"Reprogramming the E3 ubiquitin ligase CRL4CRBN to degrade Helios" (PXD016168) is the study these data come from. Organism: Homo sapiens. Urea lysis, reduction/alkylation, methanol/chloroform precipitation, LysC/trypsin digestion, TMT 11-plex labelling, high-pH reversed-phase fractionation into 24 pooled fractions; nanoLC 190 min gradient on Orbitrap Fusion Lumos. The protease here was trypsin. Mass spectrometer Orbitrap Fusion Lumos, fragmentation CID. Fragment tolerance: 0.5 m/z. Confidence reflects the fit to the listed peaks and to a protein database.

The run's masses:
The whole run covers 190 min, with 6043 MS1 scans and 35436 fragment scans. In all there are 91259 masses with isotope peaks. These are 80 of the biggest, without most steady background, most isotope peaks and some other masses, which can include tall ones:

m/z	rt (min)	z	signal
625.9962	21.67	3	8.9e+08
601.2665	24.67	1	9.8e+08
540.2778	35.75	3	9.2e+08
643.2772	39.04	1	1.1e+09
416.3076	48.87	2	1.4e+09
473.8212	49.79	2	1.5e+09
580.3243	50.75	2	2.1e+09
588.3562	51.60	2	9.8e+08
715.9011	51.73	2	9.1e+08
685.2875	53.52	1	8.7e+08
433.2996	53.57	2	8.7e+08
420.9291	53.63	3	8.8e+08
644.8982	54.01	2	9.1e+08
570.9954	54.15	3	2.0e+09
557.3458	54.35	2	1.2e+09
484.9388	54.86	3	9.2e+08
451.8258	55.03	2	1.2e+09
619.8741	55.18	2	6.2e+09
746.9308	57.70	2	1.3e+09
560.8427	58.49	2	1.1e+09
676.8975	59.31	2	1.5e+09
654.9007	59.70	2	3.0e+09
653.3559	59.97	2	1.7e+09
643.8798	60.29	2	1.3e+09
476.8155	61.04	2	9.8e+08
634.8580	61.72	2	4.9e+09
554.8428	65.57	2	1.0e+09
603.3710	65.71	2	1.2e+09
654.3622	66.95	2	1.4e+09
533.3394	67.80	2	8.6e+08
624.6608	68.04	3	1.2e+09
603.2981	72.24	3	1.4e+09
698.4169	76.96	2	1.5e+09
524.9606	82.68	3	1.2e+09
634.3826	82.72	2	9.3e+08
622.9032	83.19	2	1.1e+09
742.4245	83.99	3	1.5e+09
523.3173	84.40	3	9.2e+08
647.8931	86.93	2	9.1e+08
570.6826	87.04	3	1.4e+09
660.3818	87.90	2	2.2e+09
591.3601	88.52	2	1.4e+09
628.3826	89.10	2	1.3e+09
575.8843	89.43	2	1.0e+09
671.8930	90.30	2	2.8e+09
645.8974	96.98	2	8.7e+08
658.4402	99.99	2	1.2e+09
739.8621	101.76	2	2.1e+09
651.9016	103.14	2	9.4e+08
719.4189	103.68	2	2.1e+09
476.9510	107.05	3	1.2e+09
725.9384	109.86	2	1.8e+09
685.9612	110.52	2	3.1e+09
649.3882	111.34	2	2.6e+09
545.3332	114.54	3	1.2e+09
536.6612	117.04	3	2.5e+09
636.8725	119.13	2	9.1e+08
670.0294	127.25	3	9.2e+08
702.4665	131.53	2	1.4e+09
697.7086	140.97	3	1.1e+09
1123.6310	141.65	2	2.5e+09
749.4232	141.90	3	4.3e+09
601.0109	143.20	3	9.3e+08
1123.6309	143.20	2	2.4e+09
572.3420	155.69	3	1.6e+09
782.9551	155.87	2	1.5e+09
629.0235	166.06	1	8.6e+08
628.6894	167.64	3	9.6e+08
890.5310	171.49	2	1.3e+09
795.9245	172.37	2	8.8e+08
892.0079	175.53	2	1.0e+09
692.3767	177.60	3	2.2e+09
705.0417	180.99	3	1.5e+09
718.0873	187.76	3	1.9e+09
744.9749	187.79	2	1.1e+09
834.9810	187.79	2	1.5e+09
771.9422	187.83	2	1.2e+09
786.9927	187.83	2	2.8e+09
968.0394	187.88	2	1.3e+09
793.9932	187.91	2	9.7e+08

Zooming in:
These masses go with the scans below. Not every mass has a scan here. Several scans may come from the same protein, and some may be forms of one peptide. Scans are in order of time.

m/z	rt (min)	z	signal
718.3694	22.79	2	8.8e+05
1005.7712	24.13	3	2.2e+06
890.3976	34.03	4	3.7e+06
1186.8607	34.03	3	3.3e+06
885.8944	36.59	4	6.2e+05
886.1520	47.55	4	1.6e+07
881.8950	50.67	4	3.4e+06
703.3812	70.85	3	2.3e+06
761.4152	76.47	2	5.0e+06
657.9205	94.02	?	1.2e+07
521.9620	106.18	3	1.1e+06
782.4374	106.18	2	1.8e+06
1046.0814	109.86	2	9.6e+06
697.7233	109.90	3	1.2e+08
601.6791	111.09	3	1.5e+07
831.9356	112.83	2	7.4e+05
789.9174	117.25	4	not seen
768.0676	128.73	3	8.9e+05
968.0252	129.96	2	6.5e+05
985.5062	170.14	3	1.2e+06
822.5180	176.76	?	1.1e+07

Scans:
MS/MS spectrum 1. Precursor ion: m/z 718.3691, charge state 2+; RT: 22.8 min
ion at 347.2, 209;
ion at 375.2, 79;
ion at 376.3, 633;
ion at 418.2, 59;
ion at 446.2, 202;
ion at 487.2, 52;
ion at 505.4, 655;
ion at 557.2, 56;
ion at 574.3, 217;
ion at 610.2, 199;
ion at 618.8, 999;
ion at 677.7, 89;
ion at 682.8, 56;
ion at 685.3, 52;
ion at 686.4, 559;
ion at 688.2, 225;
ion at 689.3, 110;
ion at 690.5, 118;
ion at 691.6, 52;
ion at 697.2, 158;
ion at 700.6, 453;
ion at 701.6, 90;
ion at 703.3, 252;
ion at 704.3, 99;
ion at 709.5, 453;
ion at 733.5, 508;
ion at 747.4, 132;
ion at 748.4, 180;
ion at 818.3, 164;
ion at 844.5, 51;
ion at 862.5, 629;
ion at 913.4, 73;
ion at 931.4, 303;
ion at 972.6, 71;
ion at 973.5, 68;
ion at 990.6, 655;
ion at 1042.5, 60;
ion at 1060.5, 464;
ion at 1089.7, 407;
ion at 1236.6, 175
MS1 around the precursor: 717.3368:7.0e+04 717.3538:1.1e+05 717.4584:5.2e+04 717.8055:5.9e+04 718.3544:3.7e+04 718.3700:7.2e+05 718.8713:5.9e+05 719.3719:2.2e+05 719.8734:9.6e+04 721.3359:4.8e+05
Assigned peaks: 376.3 y1 +K(+229.16); 505.4 y2 +E; 733.5 y4 +DL; 862.5 y5 +E; 990.6 y6 +Q; 1089.7 y7 +V; 1236.6 y8 +M(+15.99); 618.8 y8^2; 682.8 y9^2 +Q; 347.2 b3 +AQM(+15.99); 446.2 b4 +V; 574.3 b5 +Q; 703.3 b6 +E; 818.3 b7 +D; 931.4 b8 +L; 1060.5 b9 +E; 844.5 y5-18; 972.6 y6-18; 557.2 b5-17; 685.3 b6-18; 913.4 b8-18; 1042.5 b9-18; 418.2 a4; 709.5 precursor-18^2; 704.3 b6 M+1
Leading candidate: AQM(+15.99)VQEDLEK(+229.16)
Reliability: high

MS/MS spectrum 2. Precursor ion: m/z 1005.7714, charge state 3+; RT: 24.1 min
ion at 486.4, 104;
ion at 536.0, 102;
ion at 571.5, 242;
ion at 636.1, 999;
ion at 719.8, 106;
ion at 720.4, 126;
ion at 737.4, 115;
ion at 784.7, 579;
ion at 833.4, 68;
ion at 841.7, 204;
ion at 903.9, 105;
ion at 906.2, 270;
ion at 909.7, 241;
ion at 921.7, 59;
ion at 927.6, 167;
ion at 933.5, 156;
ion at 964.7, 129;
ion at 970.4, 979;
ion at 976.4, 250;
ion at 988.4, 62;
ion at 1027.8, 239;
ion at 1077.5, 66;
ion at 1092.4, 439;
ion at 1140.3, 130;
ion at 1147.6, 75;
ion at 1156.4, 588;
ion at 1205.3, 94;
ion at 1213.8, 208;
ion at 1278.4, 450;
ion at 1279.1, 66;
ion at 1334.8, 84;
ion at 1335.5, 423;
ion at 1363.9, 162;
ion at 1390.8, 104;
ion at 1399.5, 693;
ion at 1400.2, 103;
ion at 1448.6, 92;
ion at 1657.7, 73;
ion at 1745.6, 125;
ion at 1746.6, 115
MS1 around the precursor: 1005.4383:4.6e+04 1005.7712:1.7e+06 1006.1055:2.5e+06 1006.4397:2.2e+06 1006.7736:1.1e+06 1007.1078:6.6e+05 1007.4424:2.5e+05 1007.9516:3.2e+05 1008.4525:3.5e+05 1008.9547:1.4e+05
Assigned peaks: 833.4 y8; 1077.5 y10 +DE; 1205.3 y11 +Q; 1448.6 y13 +NE; 1745.6 y16 +PAE; 1140.3 y21^2; 737.4 b5; 486.4 b7^2 +PH; 536.0 b8^2 +V; 571.5 b9^2 +A; 719.8 b12^2 +EPA; 784.7 b13^2 +E; 841.7 b14^2 +N; 906.2 b15^2 +E; 970.4 b16^2 +Q; 1027.8 b17^2 +D; 1092.4 b18^2 +E; 1156.4 b19^2 +Q; 1213.8 b20^2 +D; 1278.4 b21^2 +E; 1335.5 b22^2 +N; 1363.9 b23^2 +G; 1399.5 b24^2 +A; 636.1 b10^2 or b4; 1746.6 y16 M+1
Leading candidate: (+229.16)-TAM(+15.99)STPHVAEPAENEQDEQDENGAEA
Reliability: high

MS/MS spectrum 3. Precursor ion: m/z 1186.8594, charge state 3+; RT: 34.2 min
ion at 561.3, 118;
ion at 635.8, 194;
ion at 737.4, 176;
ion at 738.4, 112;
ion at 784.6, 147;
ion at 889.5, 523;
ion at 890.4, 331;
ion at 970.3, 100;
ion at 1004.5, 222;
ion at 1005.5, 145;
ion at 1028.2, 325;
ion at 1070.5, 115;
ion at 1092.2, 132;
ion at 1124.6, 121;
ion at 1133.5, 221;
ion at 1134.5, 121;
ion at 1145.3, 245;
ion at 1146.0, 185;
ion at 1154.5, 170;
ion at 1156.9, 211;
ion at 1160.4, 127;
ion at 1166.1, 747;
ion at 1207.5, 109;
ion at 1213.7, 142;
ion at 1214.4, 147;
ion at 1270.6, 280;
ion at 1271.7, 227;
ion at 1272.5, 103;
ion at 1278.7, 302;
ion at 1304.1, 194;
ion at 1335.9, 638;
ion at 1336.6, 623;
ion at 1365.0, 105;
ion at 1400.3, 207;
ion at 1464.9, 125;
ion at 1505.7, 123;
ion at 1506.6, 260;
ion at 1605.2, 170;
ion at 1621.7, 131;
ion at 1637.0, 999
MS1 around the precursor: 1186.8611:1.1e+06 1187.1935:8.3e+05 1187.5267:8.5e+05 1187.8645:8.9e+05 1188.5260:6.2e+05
Compared with scan 2, the neutral mass is about 543.26 Da heavier. Shared peaks include scan 2's b5, b13^2, b16^2, b18^2, b20^2 and b22^2.
Assigned peaks: 561.3 y5; 889.5 y9; 1004.5 y10 +N(+0.98); 1133.5 y11 +E; 1145.3 y21^2; 737.4 b5; 1070.5 b8 +PHV; 1270.6 b10 +AE; 635.8 b10^2; 784.6 b13^2 +PAE; 970.3 b16^2 +NEQ; 1092.2 b18^2 +DE; 1213.7 b20^2 +QD; 1335.9 b22^2 +EN(+0.98); 1505.7 y14 or y28^2; 890.4 y9 M+1; 1005.5 y10 M+1; 1134.5 y11 M+1; 1271.7 b10 M+1
Leading candidate: (+229.16)-TAM(+15.99)STPHVAEPAENEQDEQDEN(+0.98)GAEASADLR
Reliability: fairly high

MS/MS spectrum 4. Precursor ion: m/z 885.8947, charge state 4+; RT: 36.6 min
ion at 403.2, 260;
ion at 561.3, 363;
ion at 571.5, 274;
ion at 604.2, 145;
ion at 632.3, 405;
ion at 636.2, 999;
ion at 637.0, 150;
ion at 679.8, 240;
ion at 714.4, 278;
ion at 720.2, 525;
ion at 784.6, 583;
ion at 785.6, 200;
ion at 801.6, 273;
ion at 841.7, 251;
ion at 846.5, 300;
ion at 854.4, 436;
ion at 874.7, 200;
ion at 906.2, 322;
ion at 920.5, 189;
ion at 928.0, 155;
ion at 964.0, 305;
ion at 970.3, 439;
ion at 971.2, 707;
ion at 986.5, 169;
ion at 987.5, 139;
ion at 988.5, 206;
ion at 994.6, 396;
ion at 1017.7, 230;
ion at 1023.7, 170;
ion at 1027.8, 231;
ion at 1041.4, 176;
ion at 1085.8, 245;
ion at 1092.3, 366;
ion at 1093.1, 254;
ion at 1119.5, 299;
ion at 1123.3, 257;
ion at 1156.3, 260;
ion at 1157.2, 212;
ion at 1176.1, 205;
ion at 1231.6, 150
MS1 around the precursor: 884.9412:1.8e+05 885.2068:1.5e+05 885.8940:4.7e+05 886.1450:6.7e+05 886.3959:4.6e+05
Compared with scan 3, this peptide measures about 18.01 Da lighter. The peaks in common include scan 3's b13^2, b16^2, b18^2 and y5. Shifted by that mass: scan 3's y10 to 986.5.
Assigned peaks: 403.2 y3 +DLR; 561.3 y5 +SA; 632.3 y6 +A; 986.5 y10; 679.8 y13^2 +QDE; 571.5 b9^2; 720.2 b12^2 +EPA; 784.6 b13^2 +E; 841.7 b14^2 +N; 906.2 b15^2 +E; 970.3 b16^2 +Q; 1027.8 b17^2 +D; 1092.3 b18^2 +E; 1156.3 b19^2 +Q; 636.2 b4 or b10^2
Leading candidate: (+229.16)-TAM(+15.99)STPHVAEPAENEQDEQDEN(-17.03)GAEASADLR
Reliability: medium

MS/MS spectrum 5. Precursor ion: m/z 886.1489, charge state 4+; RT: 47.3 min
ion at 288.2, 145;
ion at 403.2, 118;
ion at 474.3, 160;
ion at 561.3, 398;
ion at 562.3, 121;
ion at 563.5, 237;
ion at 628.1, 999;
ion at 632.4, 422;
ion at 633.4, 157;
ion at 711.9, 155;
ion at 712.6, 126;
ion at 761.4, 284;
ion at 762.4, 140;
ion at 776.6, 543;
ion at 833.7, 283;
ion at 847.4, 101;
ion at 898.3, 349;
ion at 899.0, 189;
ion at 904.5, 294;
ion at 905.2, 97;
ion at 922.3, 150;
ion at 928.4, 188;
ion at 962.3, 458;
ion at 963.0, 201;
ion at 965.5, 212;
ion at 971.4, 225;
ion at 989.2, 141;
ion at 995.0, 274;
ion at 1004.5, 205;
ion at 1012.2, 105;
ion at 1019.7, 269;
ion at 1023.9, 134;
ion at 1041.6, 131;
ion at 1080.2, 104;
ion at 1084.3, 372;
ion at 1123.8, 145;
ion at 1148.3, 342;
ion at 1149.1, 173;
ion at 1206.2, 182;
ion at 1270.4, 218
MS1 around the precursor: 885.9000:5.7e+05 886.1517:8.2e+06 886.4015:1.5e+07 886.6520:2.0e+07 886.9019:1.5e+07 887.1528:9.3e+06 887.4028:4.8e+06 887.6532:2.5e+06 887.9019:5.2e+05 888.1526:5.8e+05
Assigned peaks: 288.2 y2 +LR; 403.2 y3 +D; 474.3 y4 +A; 561.3 y5 +S; 632.4 y6 +A; 761.4 y7 +E; 563.5 b9^2; 628.1 b10^2 +E; 711.9 b12^2 +PA; 776.6 b13^2 +E; 833.7 b14^2 +N; 898.3 b15^2 +E; 962.3 b16^2 +Q; 1019.7 b17^2 +D; 1084.3 b18^2 +E; 1148.3 b19^2 +Q; 1270.4 b21^2 +DE; 562.3 y5 M+1; 633.4 y6 M+1; 762.4 y7 M+1
Leading candidate: (+229.16)-TAMSTPHVAEPAENEQDEQDENGAEASADLR
Reliability: high

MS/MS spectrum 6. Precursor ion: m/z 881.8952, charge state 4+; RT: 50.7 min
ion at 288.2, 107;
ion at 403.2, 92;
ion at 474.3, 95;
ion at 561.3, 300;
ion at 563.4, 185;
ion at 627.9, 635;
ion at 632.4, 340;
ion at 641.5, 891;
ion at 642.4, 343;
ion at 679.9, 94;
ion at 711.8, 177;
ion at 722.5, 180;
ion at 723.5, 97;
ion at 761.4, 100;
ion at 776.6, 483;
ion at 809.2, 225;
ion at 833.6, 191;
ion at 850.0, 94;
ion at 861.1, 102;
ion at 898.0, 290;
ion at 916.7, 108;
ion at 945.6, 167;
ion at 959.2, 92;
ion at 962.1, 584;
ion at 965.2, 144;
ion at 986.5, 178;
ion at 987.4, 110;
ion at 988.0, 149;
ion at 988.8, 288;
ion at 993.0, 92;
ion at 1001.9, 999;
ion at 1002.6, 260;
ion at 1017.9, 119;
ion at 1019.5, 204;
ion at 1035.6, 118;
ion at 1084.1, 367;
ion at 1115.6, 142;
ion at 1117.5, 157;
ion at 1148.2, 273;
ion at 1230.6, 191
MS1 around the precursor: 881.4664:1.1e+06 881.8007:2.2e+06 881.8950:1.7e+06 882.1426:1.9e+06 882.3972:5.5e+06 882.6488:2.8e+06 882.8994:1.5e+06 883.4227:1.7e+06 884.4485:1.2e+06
Relative to scan 5, the neutral mass is about 17.01 Da lighter. The peaks in common include that scan's b18^2, b19^2, y2, y3, y4, y5, y6 and y7.
Assigned peaks: 288.2 y2 +LR; 403.2 y3 +D; 474.3 y4 +A; 561.3 y5 +S; 632.4 y6 +A; 761.4 y7 +E; 986.5 y10 +N(-17.03)GA; 1115.6 y11 +E; 1230.6 y12 +D; 679.9 y13^2 +Q; 563.4 b9^2; 627.9 b10^2 +E; 711.8 b12^2 +PA; 776.6 b13^2 +E; 833.6 b14^2 +N; 898.0 b15^2 +E; 962.1 b16^2 +Q; 1019.5 b17^2 +D; 1084.1 b18^2 +E; 1148.2 b19^2 +Q
Leading candidate: (+229.16)-TAMSTPHVAEPAENEQDEQDEN(-17.03)GAEASADLR
Reliability: medium

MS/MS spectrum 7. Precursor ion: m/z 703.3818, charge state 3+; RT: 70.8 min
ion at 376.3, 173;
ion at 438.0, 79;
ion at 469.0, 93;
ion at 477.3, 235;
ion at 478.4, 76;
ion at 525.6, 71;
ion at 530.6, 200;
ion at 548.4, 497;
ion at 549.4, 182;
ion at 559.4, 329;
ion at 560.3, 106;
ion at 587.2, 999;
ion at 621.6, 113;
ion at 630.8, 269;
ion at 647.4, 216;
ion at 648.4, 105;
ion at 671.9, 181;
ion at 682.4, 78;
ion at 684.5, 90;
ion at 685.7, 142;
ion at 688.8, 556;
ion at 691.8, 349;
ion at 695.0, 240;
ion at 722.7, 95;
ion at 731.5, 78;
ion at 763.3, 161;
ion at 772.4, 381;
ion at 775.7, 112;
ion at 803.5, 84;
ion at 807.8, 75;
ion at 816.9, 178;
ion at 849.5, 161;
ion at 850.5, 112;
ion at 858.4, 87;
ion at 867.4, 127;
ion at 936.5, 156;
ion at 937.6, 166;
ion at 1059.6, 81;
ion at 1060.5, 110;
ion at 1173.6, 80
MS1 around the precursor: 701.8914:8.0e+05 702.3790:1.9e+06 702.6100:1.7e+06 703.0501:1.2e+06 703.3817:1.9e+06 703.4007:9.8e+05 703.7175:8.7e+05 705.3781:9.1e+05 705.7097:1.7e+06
Assigned peaks: 376.3 y1 +K(+229.16); 477.3 y2 +T; 548.4 y3 +A; 647.4 y4 +V; 849.5 y6 +N(+0.98)S; 936.5 y7 +S; 469.0 y7^2; 525.6 y8^2 +L; 775.7 y13^2; 559.4 b3 +(+229.16)-SLE; 803.5 b5 +PM(+15.99); 438.0 b6^2 +A; 1059.6 b8 +GQ; 530.6 b8^2; 587.2 b9^2 +L; 630.8 b10^2 +S; 731.5 b12^2 +N(+0.98)S; 816.9 b14^2 +VA; 867.4 b15^2 +T; 621.6 b10-18^2; 478.4 y2 M+1; 549.4 y3 M+1; 560.3 b3 M+1; 648.4 y4 M+1; 850.5 y6 M+1
Leading candidate: (+229.16)-SLEPM(+15.99)AGQLSN(+0.98)SVATK(+229.16)
Reliability: fairly high

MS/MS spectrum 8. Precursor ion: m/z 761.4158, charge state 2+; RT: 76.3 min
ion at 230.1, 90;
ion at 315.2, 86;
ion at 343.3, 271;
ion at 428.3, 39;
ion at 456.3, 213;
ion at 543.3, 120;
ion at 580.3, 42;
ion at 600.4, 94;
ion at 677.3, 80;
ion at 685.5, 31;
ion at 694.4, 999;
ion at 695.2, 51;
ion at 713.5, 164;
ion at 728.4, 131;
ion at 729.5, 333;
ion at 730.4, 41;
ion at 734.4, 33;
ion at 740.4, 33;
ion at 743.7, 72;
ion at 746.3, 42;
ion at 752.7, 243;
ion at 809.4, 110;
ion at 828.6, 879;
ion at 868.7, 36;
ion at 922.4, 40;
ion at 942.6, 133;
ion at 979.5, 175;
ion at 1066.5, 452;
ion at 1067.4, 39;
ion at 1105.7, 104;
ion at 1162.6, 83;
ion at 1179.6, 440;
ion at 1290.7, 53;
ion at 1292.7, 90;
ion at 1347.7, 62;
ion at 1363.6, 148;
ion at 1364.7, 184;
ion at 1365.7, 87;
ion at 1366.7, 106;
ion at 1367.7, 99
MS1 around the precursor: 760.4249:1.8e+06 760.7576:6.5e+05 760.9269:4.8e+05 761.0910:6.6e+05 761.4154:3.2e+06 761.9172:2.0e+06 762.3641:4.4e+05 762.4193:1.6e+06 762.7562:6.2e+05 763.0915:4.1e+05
Assigned peaks: 580.3 y5; 694.4 y6 +N; 809.4 y7 +D; 922.4 y8 +I; 979.5 y9 +G; 1066.5 y10 +S; 1179.6 y11 +I; 343.3 b1 +(+229.16)-L; 456.3 b2 +I; 543.3 b3 +S; 600.4 b4 +G; 713.5 b5 +I; 828.6 b6 +D; 942.6 b7 +N; 1105.7 b8 +Y; 1162.6 b9 +G; 1290.7 b10 +Q; 1347.7 b11 +G; 677.3 y6-17; 315.2 a1; 428.3 a2; 685.5 a5; 752.7 precursor-18^2; 695.2 y6 M+1; 1067.4 y10 M+1
Leading candidate: (+229.16)-LISGIDNYGQGR
Reliability: high

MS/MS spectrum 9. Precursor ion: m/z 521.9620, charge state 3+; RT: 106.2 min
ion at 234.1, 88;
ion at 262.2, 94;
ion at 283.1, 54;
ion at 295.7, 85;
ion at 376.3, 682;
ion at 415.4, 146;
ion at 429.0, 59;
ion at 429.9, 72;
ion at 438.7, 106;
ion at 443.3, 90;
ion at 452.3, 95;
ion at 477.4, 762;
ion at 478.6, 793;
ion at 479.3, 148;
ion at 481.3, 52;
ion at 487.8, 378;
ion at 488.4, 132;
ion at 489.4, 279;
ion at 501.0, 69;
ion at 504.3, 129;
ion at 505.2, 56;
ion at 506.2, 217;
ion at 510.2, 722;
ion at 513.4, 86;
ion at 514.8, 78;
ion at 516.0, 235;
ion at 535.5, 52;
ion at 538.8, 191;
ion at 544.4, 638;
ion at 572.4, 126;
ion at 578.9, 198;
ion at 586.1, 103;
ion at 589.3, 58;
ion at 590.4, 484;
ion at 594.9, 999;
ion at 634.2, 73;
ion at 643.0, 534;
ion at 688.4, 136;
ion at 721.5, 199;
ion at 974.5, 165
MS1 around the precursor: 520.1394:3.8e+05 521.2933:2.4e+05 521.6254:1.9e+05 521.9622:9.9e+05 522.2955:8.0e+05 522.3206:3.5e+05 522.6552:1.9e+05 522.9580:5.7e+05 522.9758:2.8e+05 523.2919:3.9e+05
Assigned peaks: 376.3 y1 +K(+229.16); 477.4 y2 +T; 590.4 y3 +L; 295.7 y3^2; 438.7 y6^2 +QSA; 488.4 y7^2 +V; 262.2 b2 +NF; 589.3 b5 +QQA; 688.4 b6 +V; 452.3 b8^2 +QS; 974.5 b9 +A; 487.8 b9^2; 544.4 b10^2 +L; 594.9 b11^2 +T; 572.4 y3-18; 429.9 y6-18^2; 514.8 y8-18^2; 578.9 y9-18^2; 643.0 y10-18^2; 443.3 b8-18^2; 535.5 b10-18^2; 586.1 b11-18^2; 234.1 a2; 516.0 precursor-18^3
Leading candidate: NFQQAVQSALTK(+229.16)
Reliability: high

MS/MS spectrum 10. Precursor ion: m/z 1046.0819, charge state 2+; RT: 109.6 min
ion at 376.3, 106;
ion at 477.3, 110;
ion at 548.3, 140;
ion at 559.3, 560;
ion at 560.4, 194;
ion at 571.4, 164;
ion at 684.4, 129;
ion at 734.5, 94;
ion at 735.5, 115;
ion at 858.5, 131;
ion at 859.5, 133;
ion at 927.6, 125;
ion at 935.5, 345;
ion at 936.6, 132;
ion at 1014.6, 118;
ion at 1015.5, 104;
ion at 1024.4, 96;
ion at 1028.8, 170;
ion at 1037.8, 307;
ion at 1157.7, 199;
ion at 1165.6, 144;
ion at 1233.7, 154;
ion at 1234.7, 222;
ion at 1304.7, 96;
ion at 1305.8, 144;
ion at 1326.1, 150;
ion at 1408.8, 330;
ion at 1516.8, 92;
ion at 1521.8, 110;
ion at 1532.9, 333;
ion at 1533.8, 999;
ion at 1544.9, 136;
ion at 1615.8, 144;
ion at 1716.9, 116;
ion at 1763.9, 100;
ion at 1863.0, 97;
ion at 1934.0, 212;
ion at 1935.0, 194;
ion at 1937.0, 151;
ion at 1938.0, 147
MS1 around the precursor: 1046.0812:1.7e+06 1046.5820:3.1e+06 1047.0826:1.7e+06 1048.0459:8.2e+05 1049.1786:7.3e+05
Compared with scan 7, the neutral mass is about 16.97 Da lighter. Recurring here: that scan's b3, y1, y2 and y3.
Assigned peaks: 376.3 y1 +K(+229.16); 477.3 y2 +T; 548.3 y3 +A; 734.5 y5 +SV; 935.5 y7 +SN; 1233.7 y10 +GQL; 1304.7 y11 +A; 1532.9 y13 +PM; 559.3 b3 +(+229.16)-SLE; 858.5 b6 +PMA; 560.4 b3 M+1; 936.6 y7 M+1
Leading candidate: (+229.16)-SLEPMAGQLSNSVATK(+229.16)
Reliability: high

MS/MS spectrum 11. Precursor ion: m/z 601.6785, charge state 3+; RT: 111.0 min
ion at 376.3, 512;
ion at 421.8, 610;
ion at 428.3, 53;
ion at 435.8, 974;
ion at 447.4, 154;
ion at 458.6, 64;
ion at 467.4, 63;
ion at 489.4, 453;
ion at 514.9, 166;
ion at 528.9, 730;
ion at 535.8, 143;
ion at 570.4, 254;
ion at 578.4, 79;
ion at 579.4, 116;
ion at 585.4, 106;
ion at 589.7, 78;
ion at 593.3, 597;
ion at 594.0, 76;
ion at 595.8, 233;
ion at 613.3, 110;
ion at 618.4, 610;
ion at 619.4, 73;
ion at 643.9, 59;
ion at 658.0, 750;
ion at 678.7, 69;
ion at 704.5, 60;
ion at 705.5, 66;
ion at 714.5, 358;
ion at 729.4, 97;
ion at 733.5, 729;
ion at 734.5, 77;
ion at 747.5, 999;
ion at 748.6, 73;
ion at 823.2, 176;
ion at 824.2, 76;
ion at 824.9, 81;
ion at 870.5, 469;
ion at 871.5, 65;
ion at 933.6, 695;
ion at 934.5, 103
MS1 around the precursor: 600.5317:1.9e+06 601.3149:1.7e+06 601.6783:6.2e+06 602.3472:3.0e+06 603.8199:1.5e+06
Assigned peaks: 376.3 y1 +K(+229.16); 489.4 y2 +L; 618.4 y3 +E; 747.5 y4 +E; 933.6 y5 +W; 467.4 y5^2; 535.8 y6^2 +H; 570.4 b3 +(+229.16)-IVQ; 733.5 b4 +Y; 870.5 b5 +H; 435.8 b5^2; 528.9 b6^2 +W; 593.3 b7^2 +E; 658.0 b8^2 +E; 714.5 b9^2 +L; 729.4 y4-18; 595.8 precursor-18^3; 619.4 y3 M+1; 734.5 b4 M+1; 748.6 y4 M+1; 871.5 b5 M+1; 934.5 y5 M+1
Leading candidate: (+229.16)-IVQYHWEELK(+229.16)
Reliability: high

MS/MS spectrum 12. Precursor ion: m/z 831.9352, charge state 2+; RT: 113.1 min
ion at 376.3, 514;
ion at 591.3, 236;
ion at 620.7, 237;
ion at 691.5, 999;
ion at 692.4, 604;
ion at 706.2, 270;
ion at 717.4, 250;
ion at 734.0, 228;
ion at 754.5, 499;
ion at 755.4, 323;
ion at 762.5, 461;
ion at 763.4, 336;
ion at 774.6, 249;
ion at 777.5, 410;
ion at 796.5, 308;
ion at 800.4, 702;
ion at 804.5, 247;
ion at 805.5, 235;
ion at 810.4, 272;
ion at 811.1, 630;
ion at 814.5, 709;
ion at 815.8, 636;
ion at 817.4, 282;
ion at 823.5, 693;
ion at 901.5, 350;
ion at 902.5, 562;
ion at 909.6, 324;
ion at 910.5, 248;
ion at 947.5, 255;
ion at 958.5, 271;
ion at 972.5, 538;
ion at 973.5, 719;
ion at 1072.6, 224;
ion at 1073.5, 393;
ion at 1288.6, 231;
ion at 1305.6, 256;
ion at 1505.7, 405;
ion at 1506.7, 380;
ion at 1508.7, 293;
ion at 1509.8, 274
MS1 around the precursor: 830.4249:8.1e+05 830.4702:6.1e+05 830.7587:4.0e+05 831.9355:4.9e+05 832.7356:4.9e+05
Assigned peaks: 376.3 y1 +K(+229.16); 691.5 y4 +PSM; 762.5 y5 +A; 909.6 y6 +F; 1072.6 y7 +Y; 591.3 b3 +(+229.16)-ETM; 754.5 b4 +Y; 901.5 b5 +F; 972.5 b6 +A
Leading candidate: (+229.16)-ETMYFAPSMK(+229.16)
Reliability: high

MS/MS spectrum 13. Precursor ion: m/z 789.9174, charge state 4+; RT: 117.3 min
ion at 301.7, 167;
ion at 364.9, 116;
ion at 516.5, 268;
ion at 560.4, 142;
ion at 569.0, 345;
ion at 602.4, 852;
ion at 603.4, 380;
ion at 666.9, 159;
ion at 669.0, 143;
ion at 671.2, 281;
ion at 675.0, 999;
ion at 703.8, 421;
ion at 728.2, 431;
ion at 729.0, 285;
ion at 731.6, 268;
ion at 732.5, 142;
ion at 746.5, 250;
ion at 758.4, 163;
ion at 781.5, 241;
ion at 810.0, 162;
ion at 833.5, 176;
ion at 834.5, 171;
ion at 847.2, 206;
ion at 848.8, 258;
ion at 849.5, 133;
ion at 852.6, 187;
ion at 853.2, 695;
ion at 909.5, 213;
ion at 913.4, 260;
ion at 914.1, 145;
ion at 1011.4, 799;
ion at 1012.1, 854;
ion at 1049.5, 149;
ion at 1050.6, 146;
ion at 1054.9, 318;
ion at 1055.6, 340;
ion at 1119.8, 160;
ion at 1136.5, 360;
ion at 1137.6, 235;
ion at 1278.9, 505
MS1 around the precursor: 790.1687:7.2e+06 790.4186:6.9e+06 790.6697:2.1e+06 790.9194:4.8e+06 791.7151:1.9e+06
Assigned peaks: 602.4 y3 +PEK(+229.16); 301.7 y3^2; 671.2 y9^2; 728.2 y10^2 +N; 848.8 y12^2 +IQ; 913.4 y13^2 +E; 1011.4 y15^2 +PV; 1054.9 y16^2 +S; 703.8 y16^3; 746.5 b6; 833.5 b7 +S; 1049.5 b9 +SE; 1136.5 b10 +S; 569.0 b10^2; 666.9 b12^2 +PV; 731.6 y4 or b13^2; 603.4 y3 M+1; 1137.6 b10 M+1
Leading candidate: (+229.16)-SASVTASSESPVEIQNPYLHVEPEK(+229.16)
Reliability: fairly high

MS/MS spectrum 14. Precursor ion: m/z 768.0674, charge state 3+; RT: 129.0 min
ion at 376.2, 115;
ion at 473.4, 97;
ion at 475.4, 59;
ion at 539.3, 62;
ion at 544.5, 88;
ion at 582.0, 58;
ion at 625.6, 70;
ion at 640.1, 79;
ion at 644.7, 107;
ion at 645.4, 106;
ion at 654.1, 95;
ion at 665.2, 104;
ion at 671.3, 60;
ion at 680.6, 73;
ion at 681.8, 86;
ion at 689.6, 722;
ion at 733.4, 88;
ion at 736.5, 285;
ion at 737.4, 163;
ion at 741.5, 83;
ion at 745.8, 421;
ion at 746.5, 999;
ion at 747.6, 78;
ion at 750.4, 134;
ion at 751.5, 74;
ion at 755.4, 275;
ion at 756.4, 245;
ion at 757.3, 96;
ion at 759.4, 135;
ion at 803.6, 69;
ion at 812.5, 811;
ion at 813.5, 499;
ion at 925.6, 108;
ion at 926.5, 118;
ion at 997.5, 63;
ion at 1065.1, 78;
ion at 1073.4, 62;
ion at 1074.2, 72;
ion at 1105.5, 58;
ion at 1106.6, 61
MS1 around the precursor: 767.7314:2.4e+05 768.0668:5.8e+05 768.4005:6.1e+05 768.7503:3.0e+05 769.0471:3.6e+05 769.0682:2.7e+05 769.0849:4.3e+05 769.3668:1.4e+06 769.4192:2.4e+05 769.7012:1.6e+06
Assigned peaks: 755.4 y7; 812.5 y8 +G; 925.6 y9 +I; 1105.5 b8; 625.6 b10^2 +GS; 654.1 b11^2 +G; 689.6 b12^2 +A; 745.8 b13^2 +I; 644.7 b11-18^2; 813.5 y8 M+1
Leading candidate: (+229.16)-VC(+57.02)LC(+57.02)QGSAGSGAIGPVEAAIR
Reliability: low

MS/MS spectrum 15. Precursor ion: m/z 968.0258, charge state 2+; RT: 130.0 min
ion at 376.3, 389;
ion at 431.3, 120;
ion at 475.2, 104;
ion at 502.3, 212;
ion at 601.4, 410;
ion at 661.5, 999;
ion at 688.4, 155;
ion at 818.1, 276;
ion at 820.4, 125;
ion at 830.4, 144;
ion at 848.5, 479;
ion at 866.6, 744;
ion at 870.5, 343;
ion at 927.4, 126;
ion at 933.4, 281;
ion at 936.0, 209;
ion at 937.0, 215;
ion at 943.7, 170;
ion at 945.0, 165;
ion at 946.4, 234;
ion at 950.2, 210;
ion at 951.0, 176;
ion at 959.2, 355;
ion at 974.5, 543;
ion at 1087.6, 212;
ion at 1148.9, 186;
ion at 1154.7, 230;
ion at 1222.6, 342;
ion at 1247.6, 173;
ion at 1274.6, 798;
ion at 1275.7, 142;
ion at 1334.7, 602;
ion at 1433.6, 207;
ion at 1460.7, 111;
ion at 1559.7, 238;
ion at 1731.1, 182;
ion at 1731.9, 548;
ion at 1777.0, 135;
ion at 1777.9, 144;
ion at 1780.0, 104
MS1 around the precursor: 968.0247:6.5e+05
Assigned peaks: 376.3 y1 +K(+229.16); 475.2 y2 +V; 661.5 y3 +W; 974.5 y6 +PTD; 1087.6 y7 +I; 1247.6 y8 +C(+57.02); 1334.7 y9 +S; 1433.6 y10 +V; 431.3 b2 +(+229.16)-NS; 502.3 b3 +A; 601.4 b4 +V; 688.4 b5 +S; 848.5 b6 +C(+57.02); 1274.6 b10; 1460.7 b11 +W; 1559.7 b12 +V; 830.4 b6-18; 820.4 a6; 959.2 precursor-18^2; 1275.7 b10 M+1
Leading candidate: (+229.16)-NSAVSC(+57.02)IPTDWVK(+229.16)
Reliability: high

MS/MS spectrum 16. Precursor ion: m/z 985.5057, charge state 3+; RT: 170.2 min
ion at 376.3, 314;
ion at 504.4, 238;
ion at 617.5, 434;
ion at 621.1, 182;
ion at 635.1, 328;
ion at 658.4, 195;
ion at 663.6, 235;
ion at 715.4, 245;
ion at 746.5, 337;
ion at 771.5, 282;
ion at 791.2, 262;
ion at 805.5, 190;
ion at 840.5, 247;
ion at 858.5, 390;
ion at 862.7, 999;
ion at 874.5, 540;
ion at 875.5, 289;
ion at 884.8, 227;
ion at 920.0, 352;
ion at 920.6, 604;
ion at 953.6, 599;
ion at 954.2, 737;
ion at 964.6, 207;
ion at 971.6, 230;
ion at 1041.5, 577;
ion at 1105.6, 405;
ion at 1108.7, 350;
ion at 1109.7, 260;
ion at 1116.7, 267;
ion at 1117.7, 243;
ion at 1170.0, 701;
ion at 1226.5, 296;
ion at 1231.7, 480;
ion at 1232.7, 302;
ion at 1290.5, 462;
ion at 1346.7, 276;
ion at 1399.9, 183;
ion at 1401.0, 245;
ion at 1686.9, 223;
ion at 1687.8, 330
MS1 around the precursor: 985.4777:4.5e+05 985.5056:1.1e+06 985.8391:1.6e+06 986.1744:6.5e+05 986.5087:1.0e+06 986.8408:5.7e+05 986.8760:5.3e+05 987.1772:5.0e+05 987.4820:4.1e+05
Assigned peaks: 376.3 y1 +K(+229.16); 504.4 y2 +Q; 617.5 y3 +L; 746.5 y4 +E; 874.5 y5 +Q; 1116.7 y7 +EI; 1231.7 y8 +D; 1346.7 y9 +D; 1686.9 y12 +GPW; 658.4 b4; 771.5 b5 +L; 858.5 b6 +S; 971.6 b7 +L; 1108.7 b8 +H; 635.1 b9^2 +C(+57.02); 663.6 b10^2 +G; 862.7 b13^2 +PWD; 920.0 b14^2 +D; 1041.5 b16^2 +EI; 1170.0 b18^2 +QE; 1226.5 b19^2 +L; 1290.5 b20^2 +Q; 840.5 b6-18; 953.6 b7-18; 875.5 y5 M+1; 1109.7 b8 M+1; 1232.7 y8 M+1
Leading candidate: (+229.16)-AEEVLSLHC(+57.02)GPWDDEIQELQK(+229.16)
Reliability: high

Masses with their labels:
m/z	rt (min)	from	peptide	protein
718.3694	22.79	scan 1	AQM(+15.99)VQEDLEK(+229.16)	MSN
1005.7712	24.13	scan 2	(+229.16)-TAM(+15.99)STPHVAEPAENEQDEQDENGAEA	MSN
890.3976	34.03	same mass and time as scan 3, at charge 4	(+229.16)-TAM(+15.99)STPHVAEPAENEQDEQDEN(+0.98)GAEASADLR	MSN
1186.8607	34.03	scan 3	(+229.16)-TAM(+15.99)STPHVAEPAENEQDEQDEN(+0.98)GAEASADLR	MSN
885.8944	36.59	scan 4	(+229.16)-TAM(+15.99)STPHVAEPAENEQDEQDEN(-17.03)GAEASADLR (uncertain)	MSN, if the peptide is right
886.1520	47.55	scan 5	(+229.16)-TAMSTPHVAEPAENEQDEQDENGAEASADLR	MSN
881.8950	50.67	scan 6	(+229.16)-TAMSTPHVAEPAENEQDEQDEN(-17.03)GAEASADLR (uncertain)	MSN, if the peptide is right
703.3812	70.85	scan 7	(+229.16)-SLEPM(+15.99)AGQLSN(+0.98)SVATK(+229.16)	EDC4
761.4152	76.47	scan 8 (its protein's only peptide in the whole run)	(+229.16)-LISGIDNYGQGR	INTS6L (rests on one peptide)
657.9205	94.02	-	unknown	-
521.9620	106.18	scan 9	NFQQAVQSALTK(+229.16)	TP53BP2
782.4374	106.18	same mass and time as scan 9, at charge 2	NFQQAVQSALTK(+229.16)	TP53BP2
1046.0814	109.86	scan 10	(+229.16)-SLEPMAGQLSNSVATK(+229.16)	EDC4
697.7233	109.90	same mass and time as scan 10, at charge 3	(+229.16)-SLEPMAGQLSNSVATK(+229.16)	EDC4
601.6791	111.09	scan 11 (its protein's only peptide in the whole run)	(+229.16)-IVQYHWEELK(+229.16)	KIAA0319L (rests on one peptide)
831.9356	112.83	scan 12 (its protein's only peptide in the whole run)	(+229.16)-ETMYFAPSMK(+229.16)	NAF1 (rests on one peptide)
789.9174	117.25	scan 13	(+229.16)-SASVTASSESPVEIQNPYLHVEPEK(+229.16)	TP53BP2
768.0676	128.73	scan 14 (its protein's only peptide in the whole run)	(+229.16)-VC(+57.02)LC(+57.02)QGSAGSGAIGPVEAAIR (uncertain)	BOLA1, if the peptide is right (rests on one peptide)
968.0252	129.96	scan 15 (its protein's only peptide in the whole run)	(+229.16)-NSAVSC(+57.02)IPTDWVK(+229.16)	MSH3 (rests on one peptide)
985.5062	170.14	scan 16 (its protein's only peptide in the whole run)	(+229.16)-AEEVLSLHC(+57.02)GPWDDEIQELQK(+229.16)	SMYD4 (rests on one peptide)
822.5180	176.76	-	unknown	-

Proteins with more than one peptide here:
- Scans 1, 2, 3 and 5: 3 peptides of Moesin (MSN, P26038). These scans cover residues 449-458 and 465-495 of its 577 residues. Scans 4 and 6 may belong here too.
- Scans 9 and 13: 2 peptides of Apoptosis-stimulating of p53 protein 2 (TP53BP2, Q13625). These scans cover residues 622-633 and 774-798 of its 1128 residues.